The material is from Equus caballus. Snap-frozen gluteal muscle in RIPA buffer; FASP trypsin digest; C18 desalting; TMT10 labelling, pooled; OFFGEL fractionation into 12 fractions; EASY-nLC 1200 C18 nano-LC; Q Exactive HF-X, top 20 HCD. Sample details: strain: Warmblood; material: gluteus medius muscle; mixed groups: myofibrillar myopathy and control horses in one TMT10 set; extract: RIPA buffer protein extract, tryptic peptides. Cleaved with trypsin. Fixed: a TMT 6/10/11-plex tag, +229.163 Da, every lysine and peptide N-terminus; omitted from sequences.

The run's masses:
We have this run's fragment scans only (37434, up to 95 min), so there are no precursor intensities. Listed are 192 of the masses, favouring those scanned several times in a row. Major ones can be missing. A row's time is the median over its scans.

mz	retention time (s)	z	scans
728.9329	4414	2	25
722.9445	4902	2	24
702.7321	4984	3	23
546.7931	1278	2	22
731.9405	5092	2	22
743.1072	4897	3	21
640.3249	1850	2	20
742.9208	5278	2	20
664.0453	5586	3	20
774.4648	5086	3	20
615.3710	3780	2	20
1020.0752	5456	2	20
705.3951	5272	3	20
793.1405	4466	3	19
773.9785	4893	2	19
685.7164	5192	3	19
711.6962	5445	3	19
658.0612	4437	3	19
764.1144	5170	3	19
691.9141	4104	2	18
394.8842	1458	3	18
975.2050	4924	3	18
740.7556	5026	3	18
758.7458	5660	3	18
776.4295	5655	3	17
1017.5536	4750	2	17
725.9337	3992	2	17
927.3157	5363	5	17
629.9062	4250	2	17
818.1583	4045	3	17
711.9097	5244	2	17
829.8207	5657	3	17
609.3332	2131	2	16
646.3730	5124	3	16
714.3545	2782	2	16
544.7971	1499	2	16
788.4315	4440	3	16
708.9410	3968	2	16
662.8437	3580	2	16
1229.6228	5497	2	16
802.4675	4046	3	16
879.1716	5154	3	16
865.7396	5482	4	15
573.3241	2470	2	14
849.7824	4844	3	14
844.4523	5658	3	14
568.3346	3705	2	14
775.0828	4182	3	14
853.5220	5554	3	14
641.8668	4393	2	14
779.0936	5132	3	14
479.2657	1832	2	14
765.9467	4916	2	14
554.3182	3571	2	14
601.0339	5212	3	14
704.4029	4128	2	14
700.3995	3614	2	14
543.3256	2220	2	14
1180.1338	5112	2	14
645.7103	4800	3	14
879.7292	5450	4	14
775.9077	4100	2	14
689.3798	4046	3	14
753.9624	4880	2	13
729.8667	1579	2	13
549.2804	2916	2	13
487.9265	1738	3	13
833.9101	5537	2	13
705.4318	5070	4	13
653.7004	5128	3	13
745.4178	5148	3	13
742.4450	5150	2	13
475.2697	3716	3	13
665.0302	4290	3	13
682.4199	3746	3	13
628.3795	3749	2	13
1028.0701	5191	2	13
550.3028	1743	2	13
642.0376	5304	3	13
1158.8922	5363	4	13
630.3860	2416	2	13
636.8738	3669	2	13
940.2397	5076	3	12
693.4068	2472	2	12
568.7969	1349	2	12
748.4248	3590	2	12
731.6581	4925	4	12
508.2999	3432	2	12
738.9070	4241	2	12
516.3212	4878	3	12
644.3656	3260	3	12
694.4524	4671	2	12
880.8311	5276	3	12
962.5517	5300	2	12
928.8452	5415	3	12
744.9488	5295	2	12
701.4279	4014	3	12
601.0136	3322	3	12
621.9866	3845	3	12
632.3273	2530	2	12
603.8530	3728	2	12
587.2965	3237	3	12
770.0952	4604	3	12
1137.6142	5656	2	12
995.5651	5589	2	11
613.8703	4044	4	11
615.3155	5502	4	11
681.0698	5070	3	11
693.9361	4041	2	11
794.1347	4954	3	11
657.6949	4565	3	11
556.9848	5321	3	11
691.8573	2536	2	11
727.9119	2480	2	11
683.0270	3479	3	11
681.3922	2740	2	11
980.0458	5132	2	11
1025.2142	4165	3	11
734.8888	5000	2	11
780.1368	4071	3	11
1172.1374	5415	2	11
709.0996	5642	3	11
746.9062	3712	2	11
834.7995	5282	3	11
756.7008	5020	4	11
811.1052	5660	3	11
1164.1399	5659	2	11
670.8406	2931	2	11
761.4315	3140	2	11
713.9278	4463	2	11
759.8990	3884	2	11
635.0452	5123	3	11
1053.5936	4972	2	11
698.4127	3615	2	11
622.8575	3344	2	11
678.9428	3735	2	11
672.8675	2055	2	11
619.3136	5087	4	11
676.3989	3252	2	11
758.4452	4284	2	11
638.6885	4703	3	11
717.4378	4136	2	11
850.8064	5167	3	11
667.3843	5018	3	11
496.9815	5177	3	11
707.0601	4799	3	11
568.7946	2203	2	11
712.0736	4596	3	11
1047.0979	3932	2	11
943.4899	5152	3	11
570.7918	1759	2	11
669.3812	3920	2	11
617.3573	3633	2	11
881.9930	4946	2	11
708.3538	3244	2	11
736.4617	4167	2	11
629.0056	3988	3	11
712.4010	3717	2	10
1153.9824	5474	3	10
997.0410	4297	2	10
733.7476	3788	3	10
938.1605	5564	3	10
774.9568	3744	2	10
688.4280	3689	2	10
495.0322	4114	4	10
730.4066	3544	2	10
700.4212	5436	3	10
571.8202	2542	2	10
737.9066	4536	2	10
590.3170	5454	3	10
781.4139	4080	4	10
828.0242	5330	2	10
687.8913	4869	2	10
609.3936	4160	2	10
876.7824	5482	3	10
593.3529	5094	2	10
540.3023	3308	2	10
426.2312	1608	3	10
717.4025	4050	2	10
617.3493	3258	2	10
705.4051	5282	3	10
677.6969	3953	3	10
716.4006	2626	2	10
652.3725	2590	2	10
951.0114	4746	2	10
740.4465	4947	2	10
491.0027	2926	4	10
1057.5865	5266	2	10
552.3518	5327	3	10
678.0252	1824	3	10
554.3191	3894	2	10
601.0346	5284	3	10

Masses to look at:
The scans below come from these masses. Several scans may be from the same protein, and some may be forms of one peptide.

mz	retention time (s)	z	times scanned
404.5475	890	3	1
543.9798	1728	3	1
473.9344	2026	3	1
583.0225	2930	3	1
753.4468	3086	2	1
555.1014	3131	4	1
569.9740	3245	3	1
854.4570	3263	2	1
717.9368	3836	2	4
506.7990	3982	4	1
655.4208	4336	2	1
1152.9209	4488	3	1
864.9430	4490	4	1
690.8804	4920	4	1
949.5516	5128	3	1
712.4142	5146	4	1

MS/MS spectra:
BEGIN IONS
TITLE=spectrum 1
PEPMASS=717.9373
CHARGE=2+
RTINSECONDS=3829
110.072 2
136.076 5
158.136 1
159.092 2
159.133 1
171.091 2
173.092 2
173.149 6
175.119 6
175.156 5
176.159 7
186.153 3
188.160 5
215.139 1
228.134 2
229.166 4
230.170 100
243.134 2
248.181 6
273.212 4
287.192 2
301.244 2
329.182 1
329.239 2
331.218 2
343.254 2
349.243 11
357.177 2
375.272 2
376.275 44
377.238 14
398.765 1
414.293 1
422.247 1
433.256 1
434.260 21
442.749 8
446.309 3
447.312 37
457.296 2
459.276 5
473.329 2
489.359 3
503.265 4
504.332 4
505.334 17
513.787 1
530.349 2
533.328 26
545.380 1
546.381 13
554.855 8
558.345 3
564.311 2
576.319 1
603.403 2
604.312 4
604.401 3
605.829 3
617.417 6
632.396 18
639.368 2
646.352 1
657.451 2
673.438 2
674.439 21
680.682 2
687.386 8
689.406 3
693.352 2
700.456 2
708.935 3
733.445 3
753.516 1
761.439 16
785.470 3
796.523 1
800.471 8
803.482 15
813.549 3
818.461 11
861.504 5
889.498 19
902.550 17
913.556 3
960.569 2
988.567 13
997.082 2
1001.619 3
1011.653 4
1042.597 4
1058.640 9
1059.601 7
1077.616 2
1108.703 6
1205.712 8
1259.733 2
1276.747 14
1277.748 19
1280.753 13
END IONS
Top candidate: FGVVEGAVAK (very strong)
Identified fragments: 230.170: intact tag, 376.275: y1, 447.312: y2, 533.328: b3, 434.260: b2, 674.439: y5, 889.498: b7, 632.396: b4, 505.334: a3, 902.550: y7, 761.439: b5, 803.482: y6, 377.238: b1, 988.567: b8, 546.381: y3, 818.461: b6, 349.243: a1, 1058.640: y9, 1059.601: b9, 617.417: y4, 861.504: a7, 733.445: a5, 604.401: a4, 708.935: prec-H2O(2+), 1001.619: y8, 785.470: y6-H2O, 960.569: a8, 357.177: internal VEGA, 228.134: internal GAV
Likely interfering peptide: TQVELLEPPTPALKR, 3+, precursor 717.43. Ions: 175.119: y1, 459.276: b2, 558.345: b3, 687.386: b4, 800.471: b5, 813.549: y5, 913.556: b6, 1011.653: y7, 1042.597: b7, 1108.703: y8

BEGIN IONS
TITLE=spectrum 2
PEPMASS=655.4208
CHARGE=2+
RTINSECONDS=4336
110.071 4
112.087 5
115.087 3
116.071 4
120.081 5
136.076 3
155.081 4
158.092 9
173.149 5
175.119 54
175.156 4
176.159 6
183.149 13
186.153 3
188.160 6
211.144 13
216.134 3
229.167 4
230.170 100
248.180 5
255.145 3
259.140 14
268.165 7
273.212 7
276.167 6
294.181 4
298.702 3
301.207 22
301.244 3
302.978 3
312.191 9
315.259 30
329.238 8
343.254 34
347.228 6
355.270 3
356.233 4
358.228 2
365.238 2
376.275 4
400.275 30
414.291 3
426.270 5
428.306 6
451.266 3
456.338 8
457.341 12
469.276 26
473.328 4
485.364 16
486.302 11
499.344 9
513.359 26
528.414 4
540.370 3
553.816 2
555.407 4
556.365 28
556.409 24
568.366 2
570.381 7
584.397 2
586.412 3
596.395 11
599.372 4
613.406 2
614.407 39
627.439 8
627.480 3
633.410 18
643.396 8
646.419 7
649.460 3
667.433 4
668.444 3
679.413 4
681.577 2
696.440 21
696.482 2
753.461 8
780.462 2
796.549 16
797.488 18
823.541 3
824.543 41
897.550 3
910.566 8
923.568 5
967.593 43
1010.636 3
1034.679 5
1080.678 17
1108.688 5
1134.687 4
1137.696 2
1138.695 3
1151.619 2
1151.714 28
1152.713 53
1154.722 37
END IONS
Top candidate: LGITPLPLTR (very strong)
Identified fragments: 230.170: intact tag, 175.119: y1, 967.593: y9, 824.543: b6, 614.407: b4, 343.254: b1, 400.275: b2, 315.259: a1, 469.276: y4-NH3, 513.359: b3, 696.440: y6, 797.488: y7, 485.364: a3, 796.549: a6, 259.140: y2-NH3, 183.149: internal PL-CO, 211.144: internal PL, 486.302: y4, 596.395: b4-H2O, 312.191: internal ITP, 158.092: y1-NH3, 910.566: y8, 646.419: prec-H2O(2+), 276.167: y2, 1034.679: b8, 112.087: imm. R-NH3, 679.413: y6-NH3, 294.181: internal ITP-H2O, 586.412: a4, 780.462: y7-NH3

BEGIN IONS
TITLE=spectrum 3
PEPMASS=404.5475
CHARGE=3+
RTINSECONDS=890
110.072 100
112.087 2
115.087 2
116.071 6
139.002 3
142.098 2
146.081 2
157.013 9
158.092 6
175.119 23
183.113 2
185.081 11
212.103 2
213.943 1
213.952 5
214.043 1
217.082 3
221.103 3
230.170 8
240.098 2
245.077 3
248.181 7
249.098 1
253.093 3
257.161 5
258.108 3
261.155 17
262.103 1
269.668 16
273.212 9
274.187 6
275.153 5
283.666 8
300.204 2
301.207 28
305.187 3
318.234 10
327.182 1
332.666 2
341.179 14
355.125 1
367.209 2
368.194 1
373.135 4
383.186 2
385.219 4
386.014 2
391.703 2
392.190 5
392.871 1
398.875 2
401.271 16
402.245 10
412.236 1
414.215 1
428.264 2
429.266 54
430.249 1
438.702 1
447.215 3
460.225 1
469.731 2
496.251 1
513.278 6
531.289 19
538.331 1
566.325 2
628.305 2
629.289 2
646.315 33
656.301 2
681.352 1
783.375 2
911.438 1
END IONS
Top candidate: AQHDEQVR (very strong)
Identified fragments: 110.072: imm. H, 429.266: b2, 646.315: y5, 301.207: b1, 175.119: y1, 531.289: y4, 401.271: a2, 341.179: b4(2+), 402.245: y3, 273.212: a1, 230.170: intact tag, 283.666: b3(2+), 513.278: y4-H2O, 158.092: y1-NH3, 274.187: y2, 392.190: y6(2+), 257.161: y2-NH3, 275.153: b3-NH3(2+), 385.219: y3-NH3, 373.135: internal DEQ, 253.093: internal HD, 245.077: internal DE, 217.082: internal DE-CO, 447.215: y7-H2O(2+), 258.108: internal EQ, 628.305: y5-H2O, 398.875: prec-NH3(3+), 783.375: y6, 332.666: b4-NH3(2+), 629.289: y5-NH3, 566.325: b3, 383.186: y6-H2O(2+), 469.731: b6(2+), 240.098: internal EQ-H2O, 112.087: imm. R-NH3, 538.331: a3, 681.352: b4, 355.125: internal DEQ-H2O, 911.438: y7, 412.236: b2-NH3

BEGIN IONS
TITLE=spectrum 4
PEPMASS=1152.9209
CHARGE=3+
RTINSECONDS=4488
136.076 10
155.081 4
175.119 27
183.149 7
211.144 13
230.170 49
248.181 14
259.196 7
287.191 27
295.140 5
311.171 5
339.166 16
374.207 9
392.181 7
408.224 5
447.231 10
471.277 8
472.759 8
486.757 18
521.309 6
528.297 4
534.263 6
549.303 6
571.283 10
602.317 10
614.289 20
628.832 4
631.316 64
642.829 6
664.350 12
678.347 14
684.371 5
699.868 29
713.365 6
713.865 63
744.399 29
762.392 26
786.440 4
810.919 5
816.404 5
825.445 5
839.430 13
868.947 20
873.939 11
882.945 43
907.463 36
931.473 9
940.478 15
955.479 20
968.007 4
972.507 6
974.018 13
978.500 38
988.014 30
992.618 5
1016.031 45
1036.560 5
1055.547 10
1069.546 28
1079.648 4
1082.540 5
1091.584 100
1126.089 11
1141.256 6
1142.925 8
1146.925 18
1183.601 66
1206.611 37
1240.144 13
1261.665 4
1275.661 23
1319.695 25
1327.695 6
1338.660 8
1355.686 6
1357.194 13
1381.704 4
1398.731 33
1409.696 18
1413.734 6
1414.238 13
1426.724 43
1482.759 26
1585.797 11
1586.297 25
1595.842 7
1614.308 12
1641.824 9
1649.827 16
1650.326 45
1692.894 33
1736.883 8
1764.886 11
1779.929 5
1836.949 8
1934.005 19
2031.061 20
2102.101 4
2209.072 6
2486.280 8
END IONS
Top candidate: GPSGSGGSRPGASAAPPGSPIYLDLAYLPSGGSAR (very strong)
Identified fragments: 1091.584: y11, 1183.601: b24(2+), 631.316: y7, 713.865: b15(2+), 230.170: intact tag, 1016.031: y20(2+), 882.945: b19(2+), 1426.724: b15, 978.500: y10, 1206.611: y12, 907.463: y9, 1692.894: y16, 1398.731: a15, 988.014: b21(2+), 744.399: y8, 287.191: b1, 175.119: y1, 762.392: b16(2+), 1482.759: y14, 1319.695: y13, 1586.297: y34(2+) iso1, 1275.661: b26(2+), 614.289: y7-NH3, 2031.061: y20, 955.479: b9-NH3, 1934.005: y19, 1409.696: b15-NH3, 1146.925: prec-H2O(3+), 486.757: b9(2+), 339.166: internal PPGS, 678.347: b14(2+), 839.430: b18(2+), 1414.238: b28(2+) iso1, 1357.194: b27(2+), 211.144: internal PI, 1240.144: b25(2+), 1585.797: y34(2+), 1764.886: b19, 1126.089: b23(2+), 873.939: b19-H2O(2+), 447.231: y5, 136.076: imm. Y, 602.317: internal PIYLD, 1641.824: b34(2+), 931.473: b20(2+), 374.207: internal PIY, 471.277: b3, 1338.660: b14-NH3, 1736.883: a19, 1836.949: y18, 183.149: internal PI-CO, 392.181: internal YLD, 1595.842: y15, 259.196: a1, 549.303: internal PPGSPI, 1327.695: a14, 534.263: y6, 972.507: b9, 1355.686: b14, 1413.734: b28(2+), 642.829: b13(2+), 1779.929: y17, 816.404: b8, 810.919: b17(2+), 528.297: b4, 2102.101: y21, 155.081: internal PG

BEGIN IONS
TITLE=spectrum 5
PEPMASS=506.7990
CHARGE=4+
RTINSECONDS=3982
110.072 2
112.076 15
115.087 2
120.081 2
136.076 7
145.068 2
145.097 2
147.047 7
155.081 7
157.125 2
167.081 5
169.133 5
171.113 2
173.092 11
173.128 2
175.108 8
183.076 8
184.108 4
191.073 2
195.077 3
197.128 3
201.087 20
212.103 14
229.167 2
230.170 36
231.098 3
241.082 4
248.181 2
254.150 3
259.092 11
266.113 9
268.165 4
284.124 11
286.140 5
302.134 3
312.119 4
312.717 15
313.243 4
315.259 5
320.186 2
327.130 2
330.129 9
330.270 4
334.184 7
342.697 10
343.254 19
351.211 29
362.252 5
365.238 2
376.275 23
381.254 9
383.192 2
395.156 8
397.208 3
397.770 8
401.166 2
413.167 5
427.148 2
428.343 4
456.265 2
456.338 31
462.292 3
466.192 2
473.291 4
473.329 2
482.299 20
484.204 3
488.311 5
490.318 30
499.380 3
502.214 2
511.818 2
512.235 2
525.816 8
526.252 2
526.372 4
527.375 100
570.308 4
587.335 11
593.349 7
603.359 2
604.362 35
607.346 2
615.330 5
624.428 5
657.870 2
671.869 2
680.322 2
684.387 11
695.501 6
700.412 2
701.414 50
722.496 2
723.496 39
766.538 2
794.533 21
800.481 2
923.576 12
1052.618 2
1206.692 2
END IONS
Top candidate: LIAPVAEEATVPNNK (very strong)
Identified fragments: 527.375: b3, 701.414: y4, 723.496: b5, 230.170: intact tag, 604.362: y3, 456.338: b2, 490.318: y2, 351.211: y4(2+), 376.275: y1, 794.533: b6, 201.087: internal AE, 343.254: b1, 212.103: internal PN, 923.576: b7, 684.387: y4-NH3, 587.335: y3-NH3, 284.124: internal EAT-H2O, 259.092: internal EE, 173.092: internal AT, 342.697: y4-NH3(2+), 330.129: internal AEE, 381.254: internal IAPV, 183.076: internal AE-H2O, 155.081: internal AT-H2O, 695.501: a5, 169.133: internal PV-CO, 315.259: a1, 624.428: b4, 312.119: internal AEE-H2O, 184.108: internal PN-CO, 241.082: internal EE-H2O, 428.343: a2, 268.165: internal APV, 473.291: y2-NH3, 499.380: a3, 197.128: internal PV, 397.208: internal PVAE, 302.134: internal EAT, 231.098: internal EE-CO, 800.481: y5, 401.166: internal AEEA, 766.538: a6, 1052.618: b8, 526.252: internal PVAEE, 1206.692: b10-H2O, 171.113: internal VA, 145.097: internal AT-CO

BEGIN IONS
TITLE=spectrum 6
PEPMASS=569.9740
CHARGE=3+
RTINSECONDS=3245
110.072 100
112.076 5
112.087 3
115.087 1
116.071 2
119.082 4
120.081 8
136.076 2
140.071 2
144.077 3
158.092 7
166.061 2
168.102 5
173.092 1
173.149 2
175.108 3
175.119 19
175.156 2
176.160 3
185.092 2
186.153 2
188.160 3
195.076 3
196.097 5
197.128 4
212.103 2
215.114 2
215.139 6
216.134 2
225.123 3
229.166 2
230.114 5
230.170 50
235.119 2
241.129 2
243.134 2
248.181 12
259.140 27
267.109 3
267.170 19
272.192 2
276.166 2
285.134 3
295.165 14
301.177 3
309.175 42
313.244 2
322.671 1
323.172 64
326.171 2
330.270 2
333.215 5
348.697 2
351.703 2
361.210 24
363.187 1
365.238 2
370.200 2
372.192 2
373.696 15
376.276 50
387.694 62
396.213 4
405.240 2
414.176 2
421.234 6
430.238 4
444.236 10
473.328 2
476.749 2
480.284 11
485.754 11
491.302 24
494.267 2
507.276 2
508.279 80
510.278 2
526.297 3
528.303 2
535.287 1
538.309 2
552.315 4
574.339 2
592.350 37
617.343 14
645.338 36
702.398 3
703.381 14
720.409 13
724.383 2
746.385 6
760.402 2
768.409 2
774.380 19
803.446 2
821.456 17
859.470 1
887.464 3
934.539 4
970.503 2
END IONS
Top candidate: MFHELTQTDK (very strong)
Identified fragments: 110.072: imm. H, 508.279: b2, 323.172: b3(2+), 387.694: b4(2+), 376.276: y1, 230.170: intact tag, 592.350: y3, 645.338: b3, 361.210: b1, 491.302: y2, 774.380: b4, 821.456: y5, 617.343: a3, 703.381: y4-NH3, 720.409: y4, 480.284: a2, 485.754: b6-H2O(2+), 444.236: b5(2+), 120.081: imm. F, 215.139: internal LT, 746.385: a4, 333.215: a1, 230.114: internal TQ, 197.128: internal LT-H2O, 934.539: y6, 887.464: b5, 702.398: y4-H2O, 285.134: internal FH, 267.109: internal HE, 225.123: internal EL-H2O, 803.446: y5-H2O, 970.503: b6-H2O, 574.339: y3-H2O, 351.703: y4-H2O(2+), 414.176: internal FHE, 243.134: internal EL, 212.103: internal TQ-H2O, 859.470: a5

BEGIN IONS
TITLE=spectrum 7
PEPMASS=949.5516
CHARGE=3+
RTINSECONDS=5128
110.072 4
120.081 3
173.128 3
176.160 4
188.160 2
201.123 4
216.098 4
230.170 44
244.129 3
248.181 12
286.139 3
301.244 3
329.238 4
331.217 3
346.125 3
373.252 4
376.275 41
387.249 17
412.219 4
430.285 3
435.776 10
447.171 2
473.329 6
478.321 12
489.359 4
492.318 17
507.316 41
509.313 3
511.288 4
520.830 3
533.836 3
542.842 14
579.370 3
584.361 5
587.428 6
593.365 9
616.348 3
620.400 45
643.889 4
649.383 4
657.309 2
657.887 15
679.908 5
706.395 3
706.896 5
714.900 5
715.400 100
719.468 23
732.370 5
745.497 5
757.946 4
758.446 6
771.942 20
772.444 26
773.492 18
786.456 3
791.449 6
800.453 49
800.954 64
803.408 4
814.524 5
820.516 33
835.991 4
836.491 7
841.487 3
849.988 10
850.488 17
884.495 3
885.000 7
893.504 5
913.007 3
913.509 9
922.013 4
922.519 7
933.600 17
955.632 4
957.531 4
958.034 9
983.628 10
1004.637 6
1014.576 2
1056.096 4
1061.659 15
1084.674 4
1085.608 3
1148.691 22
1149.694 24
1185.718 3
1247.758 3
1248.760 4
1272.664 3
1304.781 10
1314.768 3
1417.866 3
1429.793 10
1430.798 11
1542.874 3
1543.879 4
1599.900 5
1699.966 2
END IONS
Top candidate: KGEPITTEDLGVSGALTVLMK (very strong)
Identified fragments: 715.400: b9(2+), 800.954: b11(2+) iso1, 800.453: b11(2+), 620.400: y3, 230.170: intact tag, 507.316: y2, 376.275: y1, 820.516: y5, 772.444: b10(2+) iso1, 1149.694: y9 iso1, 719.468: y4, 1148.691: y9, 771.942: b10(2+), 773.492: b3, 492.318: b5(2+), 387.249: b3(2+), 850.488: b12(2+) iso1, 933.600: y6, 1061.659: y8, 657.887: b8(2+), 542.842: b6(2+), 1430.798: b9 iso1, 1304.781: y11, 1429.793: b9, 435.776: b4(2+), 849.988: b12(2+), 983.628: b5, 913.509: b14-NH3(2+), 958.034: b15(2+) iso1, 593.365: b7(2+), 922.519: b14(2+) iso1, 587.428: b1, 758.446: y13-H2O(2+) iso1, 1004.637: y7, 791.449: b11-H2O(2+), 893.504: b13(2+), 706.896: b9-H2O(2+) iso1, 1599.900: b11, 745.497: a3, 584.361: b7-H2O(2+), 955.632: a5, 216.098: internal SGA, 643.889: y11-H2O(2+), 957.531: b15(2+), 1084.674: b6, 1543.879: b10 iso1, 922.013: b14(2+), 201.123: internal TV, 1248.760: y10 iso1, 757.946: y13-H2O(2+), 1542.874: b10, 533.836: b6-H2O(2+), 1247.758: y10, 706.395: b9-H2O(2+), 1314.768: b8, 346.125: internal TED, 913.007: b14-H2O(2+), 1185.718: b7, 884.495: b13-H2O(2+), 173.128: internal TV-CO, 244.129: internal GVS, 286.139: internal DLG, 1417.866: y12, 657.309: internal PITTED, 447.171: internal TTED
Likely interfering peptide: VSEAVAALDPIDLK, 2+, precursor 950.06. Ions: 489.359: y2, 616.348: b4, 786.456: b6, 814.524: y5, 1085.608: b9

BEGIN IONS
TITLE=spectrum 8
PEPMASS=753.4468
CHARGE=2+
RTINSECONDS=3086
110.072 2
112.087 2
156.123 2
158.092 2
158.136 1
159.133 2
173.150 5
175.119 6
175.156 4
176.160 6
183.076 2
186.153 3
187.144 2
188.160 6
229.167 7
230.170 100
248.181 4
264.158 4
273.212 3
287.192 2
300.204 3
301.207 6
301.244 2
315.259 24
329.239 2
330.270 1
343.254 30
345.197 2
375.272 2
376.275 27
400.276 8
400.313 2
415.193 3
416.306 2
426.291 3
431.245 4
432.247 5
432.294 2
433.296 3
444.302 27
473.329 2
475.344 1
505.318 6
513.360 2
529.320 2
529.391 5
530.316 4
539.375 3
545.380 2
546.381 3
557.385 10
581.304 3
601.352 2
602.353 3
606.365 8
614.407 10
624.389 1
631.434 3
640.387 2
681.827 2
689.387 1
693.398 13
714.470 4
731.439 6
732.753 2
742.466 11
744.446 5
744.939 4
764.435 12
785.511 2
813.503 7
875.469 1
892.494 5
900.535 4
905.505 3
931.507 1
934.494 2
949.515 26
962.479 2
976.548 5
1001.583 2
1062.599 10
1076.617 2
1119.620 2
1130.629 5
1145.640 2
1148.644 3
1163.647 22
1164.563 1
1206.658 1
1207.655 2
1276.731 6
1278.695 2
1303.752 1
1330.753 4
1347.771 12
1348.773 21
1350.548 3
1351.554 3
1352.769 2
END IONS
Top candidate: ITIGQASTEK (very strong)
Identified fragments: 230.170: intact tag, 343.254: b1, 376.275: y1, 444.302: b2, 949.515: y7, 315.259: a1, 1163.647: y9, 693.398: y4, 764.435: y5, 742.466: b5, 1062.599: y8, 557.385: b3, 614.407: b4, 606.365: y3, 813.503: b6, 505.318: y2, 1130.629: b9, 529.391: a3, 744.446: prec-H2O(2+), 892.494: y6, 744.939: prec-NH3(2+), 900.535: b7, 714.470: a5, 539.375: b3-H2O, 426.291: b2-H2O, 416.306: a2, 1145.640: y9-H2O, 1001.583: b8, 785.511: a6, 875.469: y6-NH3, 931.507: y7-H2O

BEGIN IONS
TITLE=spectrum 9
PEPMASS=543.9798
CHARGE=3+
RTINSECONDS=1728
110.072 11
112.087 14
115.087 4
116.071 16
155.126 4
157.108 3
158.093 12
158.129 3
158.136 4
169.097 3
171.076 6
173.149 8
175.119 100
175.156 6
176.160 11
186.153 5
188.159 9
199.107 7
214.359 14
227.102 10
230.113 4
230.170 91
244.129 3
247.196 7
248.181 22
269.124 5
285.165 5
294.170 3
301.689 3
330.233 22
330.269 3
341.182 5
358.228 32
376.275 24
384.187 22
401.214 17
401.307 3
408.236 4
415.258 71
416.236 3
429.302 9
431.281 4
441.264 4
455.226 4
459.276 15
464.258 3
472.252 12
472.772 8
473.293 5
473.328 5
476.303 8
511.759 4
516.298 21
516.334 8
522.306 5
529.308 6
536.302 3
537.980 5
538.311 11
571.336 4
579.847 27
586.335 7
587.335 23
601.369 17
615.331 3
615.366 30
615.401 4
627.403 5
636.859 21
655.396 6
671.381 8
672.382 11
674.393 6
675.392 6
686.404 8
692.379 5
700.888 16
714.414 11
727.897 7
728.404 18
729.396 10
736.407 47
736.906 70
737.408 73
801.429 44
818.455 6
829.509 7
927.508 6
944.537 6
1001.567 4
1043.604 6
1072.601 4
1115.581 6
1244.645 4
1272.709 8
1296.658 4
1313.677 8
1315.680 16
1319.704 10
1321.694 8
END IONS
Top candidate: QTQVDKAPER (very strong)
Identified fragments: 175.119: y1, 230.170: intact tag, 415.258: y5(2+), 801.429: b5, 358.228: b1, 615.366: b7(2+), 579.847: b6(2+), 587.335: b3, 330.233: a1, 384.187: y3-NH3, 636.859: y9(2+), 401.214: y3, 459.276: b2, 112.087: imm. R-NH3, 158.093: y1-NH3, 472.252: y4, 538.311: prec-NH3(3+), 227.102: internal PE, 429.302: internal KA, 686.404: b4, 472.772: y6(2+), 1272.709: y9, 199.107: internal PE-CO, 829.509: y5, 586.335: y8(2+), 655.396: internal KAPE, 927.508: y6-NH3, 944.537: y6, 1043.604: y7, 473.293: internal DK, 537.980: prec-H2O(3+), 522.306: y7(2+), 431.281: a2, 441.264: b2-H2O, 230.113: internal TQ, 455.226: y4-NH3, 571.336: b6-NH3(2+), 464.258: y6-NH3(2+), 157.108: y1-H2O, 169.097: internal AP, 401.307: internal KA-CO

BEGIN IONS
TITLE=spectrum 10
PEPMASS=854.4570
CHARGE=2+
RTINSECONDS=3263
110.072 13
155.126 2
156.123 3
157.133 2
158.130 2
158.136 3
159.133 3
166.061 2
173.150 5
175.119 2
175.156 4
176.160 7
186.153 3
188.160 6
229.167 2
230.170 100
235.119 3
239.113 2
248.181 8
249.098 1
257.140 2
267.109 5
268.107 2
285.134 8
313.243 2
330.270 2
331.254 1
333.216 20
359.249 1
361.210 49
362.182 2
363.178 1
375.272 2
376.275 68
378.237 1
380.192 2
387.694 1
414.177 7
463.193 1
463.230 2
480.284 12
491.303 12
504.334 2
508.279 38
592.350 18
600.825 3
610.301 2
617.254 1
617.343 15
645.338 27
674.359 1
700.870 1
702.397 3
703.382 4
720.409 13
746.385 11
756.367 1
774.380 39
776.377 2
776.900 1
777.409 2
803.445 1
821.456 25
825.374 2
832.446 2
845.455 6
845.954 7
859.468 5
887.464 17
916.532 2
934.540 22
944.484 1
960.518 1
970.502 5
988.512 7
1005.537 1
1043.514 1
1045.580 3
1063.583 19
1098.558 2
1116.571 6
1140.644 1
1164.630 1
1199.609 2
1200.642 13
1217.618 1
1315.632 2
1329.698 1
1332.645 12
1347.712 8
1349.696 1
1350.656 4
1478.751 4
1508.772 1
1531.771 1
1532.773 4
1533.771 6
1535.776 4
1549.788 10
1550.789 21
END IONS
Same neutral mass as scan 6, at another charge and at about the same time. The peaks in common include scan 6's b4, b5, y1, y2, y3, y4, y5 and y6.
Top candidate: MFHELTQTDK (very strong)
Identified fragments: 230.170: intact tag, 376.275: y1, 361.210: b1, 774.380: b4, 508.279: b2, 645.338: b3, 821.456: y5, 934.540: y6, 333.216: a1, 1063.583: y7, 592.350: y3, 887.464: b5, 617.343: a3, 1200.642: y8, 110.072: imm. H, 720.409: y4, 1332.645: b9, 491.303: y2, 480.284: a2, 746.385: a4, 285.134: internal FH, 1347.712: y9, 414.177: internal FHE, 988.512: b6, 845.954: prec-NH3(2+), 845.455: prec-H2O(2+), 1116.571: b7, 970.502: b6-H2O, 267.109: internal HE, 859.468: a5, 703.382: y4-NH3, 600.825: y8(2+), 1045.580: y7-H2O, 702.397: y4-H2O, 362.182: internal HEL-H2O, 239.113: internal HE-CO, 1199.609: b8-H2O, 257.140: internal FH-CO, 1098.558: b7-H2O, 380.192: internal HEL, 268.107: internal HE iso1, 916.532: y6-H2O, 756.367: b4-H2O, 1217.618: b8, 803.445: y5-H2O, 960.518: a6, 359.249: y1-NH3, 1329.698: y9-H2O, 674.359: y9(2+), 249.098: internal HE-H2O

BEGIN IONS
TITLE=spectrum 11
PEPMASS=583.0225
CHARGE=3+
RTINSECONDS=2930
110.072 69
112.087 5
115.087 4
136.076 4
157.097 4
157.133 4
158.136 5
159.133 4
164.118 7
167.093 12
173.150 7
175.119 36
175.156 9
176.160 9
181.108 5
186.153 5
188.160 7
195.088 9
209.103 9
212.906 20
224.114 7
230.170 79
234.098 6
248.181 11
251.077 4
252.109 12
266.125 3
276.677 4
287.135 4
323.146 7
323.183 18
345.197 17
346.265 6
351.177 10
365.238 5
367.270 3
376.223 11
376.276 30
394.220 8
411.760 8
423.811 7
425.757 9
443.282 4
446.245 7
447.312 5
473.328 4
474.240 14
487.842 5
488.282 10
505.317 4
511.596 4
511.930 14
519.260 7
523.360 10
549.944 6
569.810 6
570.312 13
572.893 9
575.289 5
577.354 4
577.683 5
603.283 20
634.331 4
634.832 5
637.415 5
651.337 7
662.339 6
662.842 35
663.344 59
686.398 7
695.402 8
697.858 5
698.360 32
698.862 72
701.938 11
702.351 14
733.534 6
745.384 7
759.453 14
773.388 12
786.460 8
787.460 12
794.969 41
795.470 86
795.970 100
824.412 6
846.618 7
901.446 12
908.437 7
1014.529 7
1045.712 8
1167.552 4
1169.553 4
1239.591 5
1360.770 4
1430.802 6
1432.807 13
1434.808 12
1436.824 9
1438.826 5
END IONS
Top candidate: DEEVAQLKK (very strong)
Identified fragments: 230.170: intact tag, 376.276: y1, 603.283: b3, 345.197: b1, 702.351: b4, 474.240: b2, 773.388: b5, 901.446: b6, 701.938: y8(2+), 523.360: y5(2+), 572.893: y6(2+), 1045.712: y5, 745.384: a5, 423.811: y3(2+), 1014.529: b7, 446.245: a2, 686.398: b8(2+), 846.618: y3, 733.534: y2, 637.415: y7(2+), 575.289: a3, 487.842: y4(2+), 577.683: prec-NH3(3+) iso1, 577.354: prec-NH3(3+), 367.270: y2(2+)

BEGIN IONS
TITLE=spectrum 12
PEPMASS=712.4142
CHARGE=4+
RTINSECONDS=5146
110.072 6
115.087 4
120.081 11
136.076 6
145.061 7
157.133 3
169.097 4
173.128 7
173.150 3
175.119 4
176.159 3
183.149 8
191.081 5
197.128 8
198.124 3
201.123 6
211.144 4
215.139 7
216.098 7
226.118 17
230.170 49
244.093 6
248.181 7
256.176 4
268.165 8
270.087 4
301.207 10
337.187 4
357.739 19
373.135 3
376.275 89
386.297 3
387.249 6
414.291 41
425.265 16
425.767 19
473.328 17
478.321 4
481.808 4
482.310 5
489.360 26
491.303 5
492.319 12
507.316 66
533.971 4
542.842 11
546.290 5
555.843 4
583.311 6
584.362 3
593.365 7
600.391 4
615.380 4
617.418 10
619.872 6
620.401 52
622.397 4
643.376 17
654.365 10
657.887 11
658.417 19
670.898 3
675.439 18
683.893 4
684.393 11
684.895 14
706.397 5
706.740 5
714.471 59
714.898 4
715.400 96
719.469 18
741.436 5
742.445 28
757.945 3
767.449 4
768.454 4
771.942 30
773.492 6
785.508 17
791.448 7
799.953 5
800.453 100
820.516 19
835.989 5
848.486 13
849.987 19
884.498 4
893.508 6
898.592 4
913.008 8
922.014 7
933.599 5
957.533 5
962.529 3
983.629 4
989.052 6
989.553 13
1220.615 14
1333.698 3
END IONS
The same neutral mass as scan 7, at another charge and at about the same time. The peaks in common include scan 7's b14(2+), b15(2+), y1, y2, y3, y4, y5 and y6.
Top candidate: KGEPITTEDLGVSGALTVLMK (very strong)
Identified fragments: 800.453: b11(2+), 715.400: b9(2+), 376.275: y1, 507.316: y2, 620.401: y3, 230.170: intact tag, 771.942: b10(2+), 820.516: y5, 849.987: b12(2+), 719.469: y4, 989.553: y17(2+) iso1, 492.319: b5(2+), 542.842: b6(2+), 657.887: b8(2+), 197.128: internal IT-H2O, 913.008: b14-H2O(2+), 183.149: internal PI-CO, 173.128: internal TV-CO, 922.014: b14(2+), 593.365: b7(2+), 791.448: b11-H2O(2+), 216.098: internal SGA, 215.139: internal IT, 145.061: internal SG, 989.052: y17(2+), 893.508: b13(2+), 773.492: b3, 201.123: internal TV, 387.249: b3(2+), 957.533: b15(2+), 933.599: y6, 706.397: b9-H2O(2+), 211.144: internal PI, 884.498: b13-H2O(2+), 615.380: y10-H2O(2+), 983.629: b5, 757.945: y13-H2O(2+), 584.362: b7-H2O(2+)

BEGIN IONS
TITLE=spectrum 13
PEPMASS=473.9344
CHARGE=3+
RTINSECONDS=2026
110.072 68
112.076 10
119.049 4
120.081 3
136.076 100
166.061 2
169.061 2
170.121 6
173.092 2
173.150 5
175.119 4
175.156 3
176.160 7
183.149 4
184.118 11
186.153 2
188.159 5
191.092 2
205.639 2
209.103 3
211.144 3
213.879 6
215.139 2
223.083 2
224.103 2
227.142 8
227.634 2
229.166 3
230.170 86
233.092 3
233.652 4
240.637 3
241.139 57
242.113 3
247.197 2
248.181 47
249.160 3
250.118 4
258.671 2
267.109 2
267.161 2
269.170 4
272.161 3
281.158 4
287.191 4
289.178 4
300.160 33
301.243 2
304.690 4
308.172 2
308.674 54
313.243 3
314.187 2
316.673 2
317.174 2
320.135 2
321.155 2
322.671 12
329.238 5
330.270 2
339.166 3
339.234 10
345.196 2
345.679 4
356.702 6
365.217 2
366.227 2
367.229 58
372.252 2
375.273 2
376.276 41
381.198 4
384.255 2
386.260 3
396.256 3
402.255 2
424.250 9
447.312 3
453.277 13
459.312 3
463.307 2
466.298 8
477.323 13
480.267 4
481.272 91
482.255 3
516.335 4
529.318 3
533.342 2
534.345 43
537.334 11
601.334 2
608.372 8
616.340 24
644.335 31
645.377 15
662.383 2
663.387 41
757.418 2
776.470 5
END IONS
Top candidate: HNYIEGTK (very strong)
Identified fragments: 136.076: imm. Y, 481.272: b2, 230.170: intact tag, 110.072: imm. H, 367.229: b1, 241.139: b2(2+), 534.345: y3, 376.276: y1, 663.387: y4, 300.160: internal IEG, 644.335: b3, 616.340: a3, 645.377: y4-H2O, 453.277: a2, 477.323: y2, 322.671: b3(2+), 184.118: b1(2+), 339.234: a1, 776.470: y5, 516.335: y3-H2O, 459.312: y2-H2O, 258.671: y3-H2O(2+), 757.418: b4

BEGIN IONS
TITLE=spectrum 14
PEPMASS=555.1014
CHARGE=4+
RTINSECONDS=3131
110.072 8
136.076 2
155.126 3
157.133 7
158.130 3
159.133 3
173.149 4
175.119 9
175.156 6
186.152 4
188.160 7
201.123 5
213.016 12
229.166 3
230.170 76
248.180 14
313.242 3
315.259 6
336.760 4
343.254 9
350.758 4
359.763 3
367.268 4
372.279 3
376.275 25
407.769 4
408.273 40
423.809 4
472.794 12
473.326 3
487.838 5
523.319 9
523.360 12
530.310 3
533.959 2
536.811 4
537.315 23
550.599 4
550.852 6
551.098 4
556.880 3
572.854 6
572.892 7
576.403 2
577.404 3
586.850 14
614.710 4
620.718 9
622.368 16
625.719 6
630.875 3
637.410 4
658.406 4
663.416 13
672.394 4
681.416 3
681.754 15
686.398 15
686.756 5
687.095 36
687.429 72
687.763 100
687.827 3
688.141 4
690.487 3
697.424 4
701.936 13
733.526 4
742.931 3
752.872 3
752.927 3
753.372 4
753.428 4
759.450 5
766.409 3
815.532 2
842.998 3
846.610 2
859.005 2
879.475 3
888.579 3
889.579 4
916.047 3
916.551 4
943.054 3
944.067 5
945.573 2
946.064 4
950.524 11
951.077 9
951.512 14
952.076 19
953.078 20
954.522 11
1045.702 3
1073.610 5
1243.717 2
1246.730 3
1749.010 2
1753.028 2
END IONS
Compared with scan 11, this peptide measures about 470.33 Da heavier. The peaks in common include that scan's y3, y3(2+), y4(2+), y5, y5(2+), y6(2+), y7(2+) and y8(2+). Shifted by that mass: that scan's b1 to 815.532 (b3 here), b3 to 1073.610 (b5 here), b5 to 1243.717 (b7 here).
Top candidate: LKDEEVAQLKK (very strong)
Identified fragments: 230.170: intact tag, 408.273: b3(2+), 376.275: y1, 537.315: b5(2+), 622.368: b7(2+), 686.398: b8(2+), 586.850: b6(2+), 701.936: y8(2+), 523.360: y5(2+), 472.794: b4(2+), 343.254: b1, 572.892: y6(2+), 315.259: a1, 625.719: y10(3+), 550.852: prec-NH3(4+), 759.450: y9(2+), 487.838: y4(2+), 1073.610: b5, 733.526: y2, 551.098: prec-NH3(4+) iso1, 637.410: y7(2+), 614.710: b10(3+), 550.599: prec-H2O(4+), 367.268: y2(2+), 350.758: b2(2+), 423.809: y3(2+), 742.931: b9(2+), 1045.702: y5, 846.610: y3, 815.532: b3, 1243.717: b7

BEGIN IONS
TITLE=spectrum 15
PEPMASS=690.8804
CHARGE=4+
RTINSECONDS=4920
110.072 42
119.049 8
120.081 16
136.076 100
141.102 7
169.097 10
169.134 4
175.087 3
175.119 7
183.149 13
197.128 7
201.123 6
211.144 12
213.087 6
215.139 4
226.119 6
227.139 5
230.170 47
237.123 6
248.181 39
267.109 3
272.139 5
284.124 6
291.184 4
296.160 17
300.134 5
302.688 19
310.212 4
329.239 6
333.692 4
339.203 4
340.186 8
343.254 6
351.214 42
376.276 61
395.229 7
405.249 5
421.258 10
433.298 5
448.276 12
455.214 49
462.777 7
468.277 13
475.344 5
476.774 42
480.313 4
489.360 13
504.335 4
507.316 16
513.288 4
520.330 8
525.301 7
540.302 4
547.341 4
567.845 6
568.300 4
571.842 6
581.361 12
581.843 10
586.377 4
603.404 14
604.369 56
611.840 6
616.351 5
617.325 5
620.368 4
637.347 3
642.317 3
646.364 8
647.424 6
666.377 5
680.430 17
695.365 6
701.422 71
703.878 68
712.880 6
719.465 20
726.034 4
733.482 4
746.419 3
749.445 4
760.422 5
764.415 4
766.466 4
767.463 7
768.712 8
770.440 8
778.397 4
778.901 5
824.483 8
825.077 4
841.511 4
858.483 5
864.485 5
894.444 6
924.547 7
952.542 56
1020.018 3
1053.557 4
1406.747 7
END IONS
Top candidate: THLVSGQPLEDIITYYPPMK (very strong)
Identified fragments: 136.076: imm. Y, 701.422: y4, 703.878: b11(2+), 376.276: y1, 952.542: b7, 604.369: y3, 455.214: internal PLED, 230.170: intact tag, 110.072: imm. H, 476.774: b7(2+), 351.214: y4(2+), 302.688: y3(2+), 680.430: b4, 507.316: y2, 183.149: internal PL-CO, 468.277: b2, 211.144: internal PL, 581.361: b3, 581.843: b9(2+), 340.186: internal PLE, 646.364: b10(2+), 824.483: b6, 767.463: b5, 197.128: internal IT-H2O, 525.301: b8(2+), 924.547: a7, 1406.747: b11, 226.119: internal QP, 695.365: b11-NH3(2+), 864.485: y5, 760.422: b12(2+), 858.483: b14-H2O(2+), 749.445: b5-H2O, 291.184: b3(2+), 568.300: internal PLEDI, 339.203: internal QPL, 215.139: internal IT

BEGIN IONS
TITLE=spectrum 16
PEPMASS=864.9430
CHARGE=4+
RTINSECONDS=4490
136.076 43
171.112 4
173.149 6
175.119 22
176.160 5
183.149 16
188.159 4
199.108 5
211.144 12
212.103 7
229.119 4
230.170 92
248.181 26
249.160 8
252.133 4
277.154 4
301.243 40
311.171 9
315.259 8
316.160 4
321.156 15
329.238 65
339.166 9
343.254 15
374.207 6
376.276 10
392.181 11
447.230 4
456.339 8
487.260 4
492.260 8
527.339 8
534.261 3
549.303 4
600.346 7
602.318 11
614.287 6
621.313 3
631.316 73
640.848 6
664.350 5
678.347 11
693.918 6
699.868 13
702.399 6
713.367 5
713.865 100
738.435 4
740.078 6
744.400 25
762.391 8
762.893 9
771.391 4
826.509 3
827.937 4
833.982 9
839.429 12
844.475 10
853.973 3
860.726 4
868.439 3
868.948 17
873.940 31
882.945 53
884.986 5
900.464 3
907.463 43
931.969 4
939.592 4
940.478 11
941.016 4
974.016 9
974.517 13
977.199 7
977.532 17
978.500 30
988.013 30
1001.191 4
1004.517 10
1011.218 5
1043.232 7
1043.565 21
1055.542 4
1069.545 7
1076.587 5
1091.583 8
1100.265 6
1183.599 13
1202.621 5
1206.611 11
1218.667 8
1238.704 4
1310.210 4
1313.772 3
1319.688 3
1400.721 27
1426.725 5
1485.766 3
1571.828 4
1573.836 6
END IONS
The same neutral mass as scan 4, in a different charge state and at about the same time. Recurring here: scan 4's y6, y7, y8, y9, y10, y11, y12 and y13.
Top candidate: GPSGSGGSRPGASAAPPGSPIYLDLAYLPSGGSAR (very strong)
Identified fragments: 713.865: b15(2+), 230.170: intact tag, 631.316: y7, 882.945: b19(2+), 907.463: y9, 136.076: imm. Y, 873.940: b19-H2O(2+), 978.500: y10, 988.013: b21(2+), 744.400: y8, 175.119: y1, 183.149: internal PI-CO, 1183.599: b24(2+), 211.144: internal PI, 839.429: b18(2+), 1206.611: y12, 602.318: internal PIYLD, 392.181: internal YLD, 678.347: b14(2+), 339.166: internal PPGS, 762.893: b16(2+) iso1, 762.391: b16(2+), 249.160: internal IY-CO, 1091.583: y11, 374.207: internal PIY, 614.287: y7-NH3, 1426.725: b15, 447.230: y5, 549.303: internal PPGSPI, 229.119: internal LD, 277.154: internal IY, 316.160: y7(2+), 252.133: internal PPG, 1319.688: y13, 534.261: y6

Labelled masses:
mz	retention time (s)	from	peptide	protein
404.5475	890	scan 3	AQHDEQVR	LMNB2
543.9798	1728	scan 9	QTQVDKAPER	SMTN
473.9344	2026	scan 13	HNYIEGTK	CNDP2
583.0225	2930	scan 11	DEEVAQLKK	LDHB
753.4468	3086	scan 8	ITIGQASTEK	MTHFD1
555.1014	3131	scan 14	LKDEEVAQLKK	LDHB
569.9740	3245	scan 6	MFHELTQTDK	MTHFD1
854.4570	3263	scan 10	MFHELTQTDK	MTHFD1
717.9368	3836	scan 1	FGVVEGAVAK	Prostaglandin E synthase 2 (A0A9L0RCU6)
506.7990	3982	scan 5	LIAPVAEEATVPNNK	LDHB
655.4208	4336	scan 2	LGITPLPLTR	MAP1S
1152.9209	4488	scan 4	GPSGSGGSRPGASAAPPGSPIYLDLAYLPSGGSAR	MAP1S
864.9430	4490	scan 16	GPSGSGGSRPGASAAPPGSPIYLDLAYLPSGGSAR	MAP1S
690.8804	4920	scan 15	THLVSGQPLEDIITYYPPMK	Prostaglandin E synthase 2 (A0A9L0RCU6)
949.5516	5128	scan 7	KGEPITTEDLGVSGALTVLMK	MTHFD1
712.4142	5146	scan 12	KGEPITTEDLGVSGALTVLMK	MTHFD1

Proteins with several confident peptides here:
- Scans 1 and 15: 2 peptides of Prostaglandin E synthase 2 (A0A9L0RCU6). These scans cover residues 146-165 and 242-251 of its 347 residues.
- Scans 2, 4 and 16: 2 peptides of Microtubule associated protein 1S (MAP1S, F7CBN7). These scans cover residues 363-372 and 925-959 of its 1057 residues.
- Scans 5, 11 and 14: 3 peptides of L-lactate dehydrogenase (LDHB, A0A3Q2LJK9). These scans cover residues 65-79 and 365-375 of its 390 residues.
- Scans 6, 7, 8, 10 and 12: 3 peptides of C-1-tetrahydrofolate synthase, cytoplasmic (MTHFD1, A0A9L0SVF2). These scans cover residues 464-473, 544-553 and 596-616 of its 941 residues.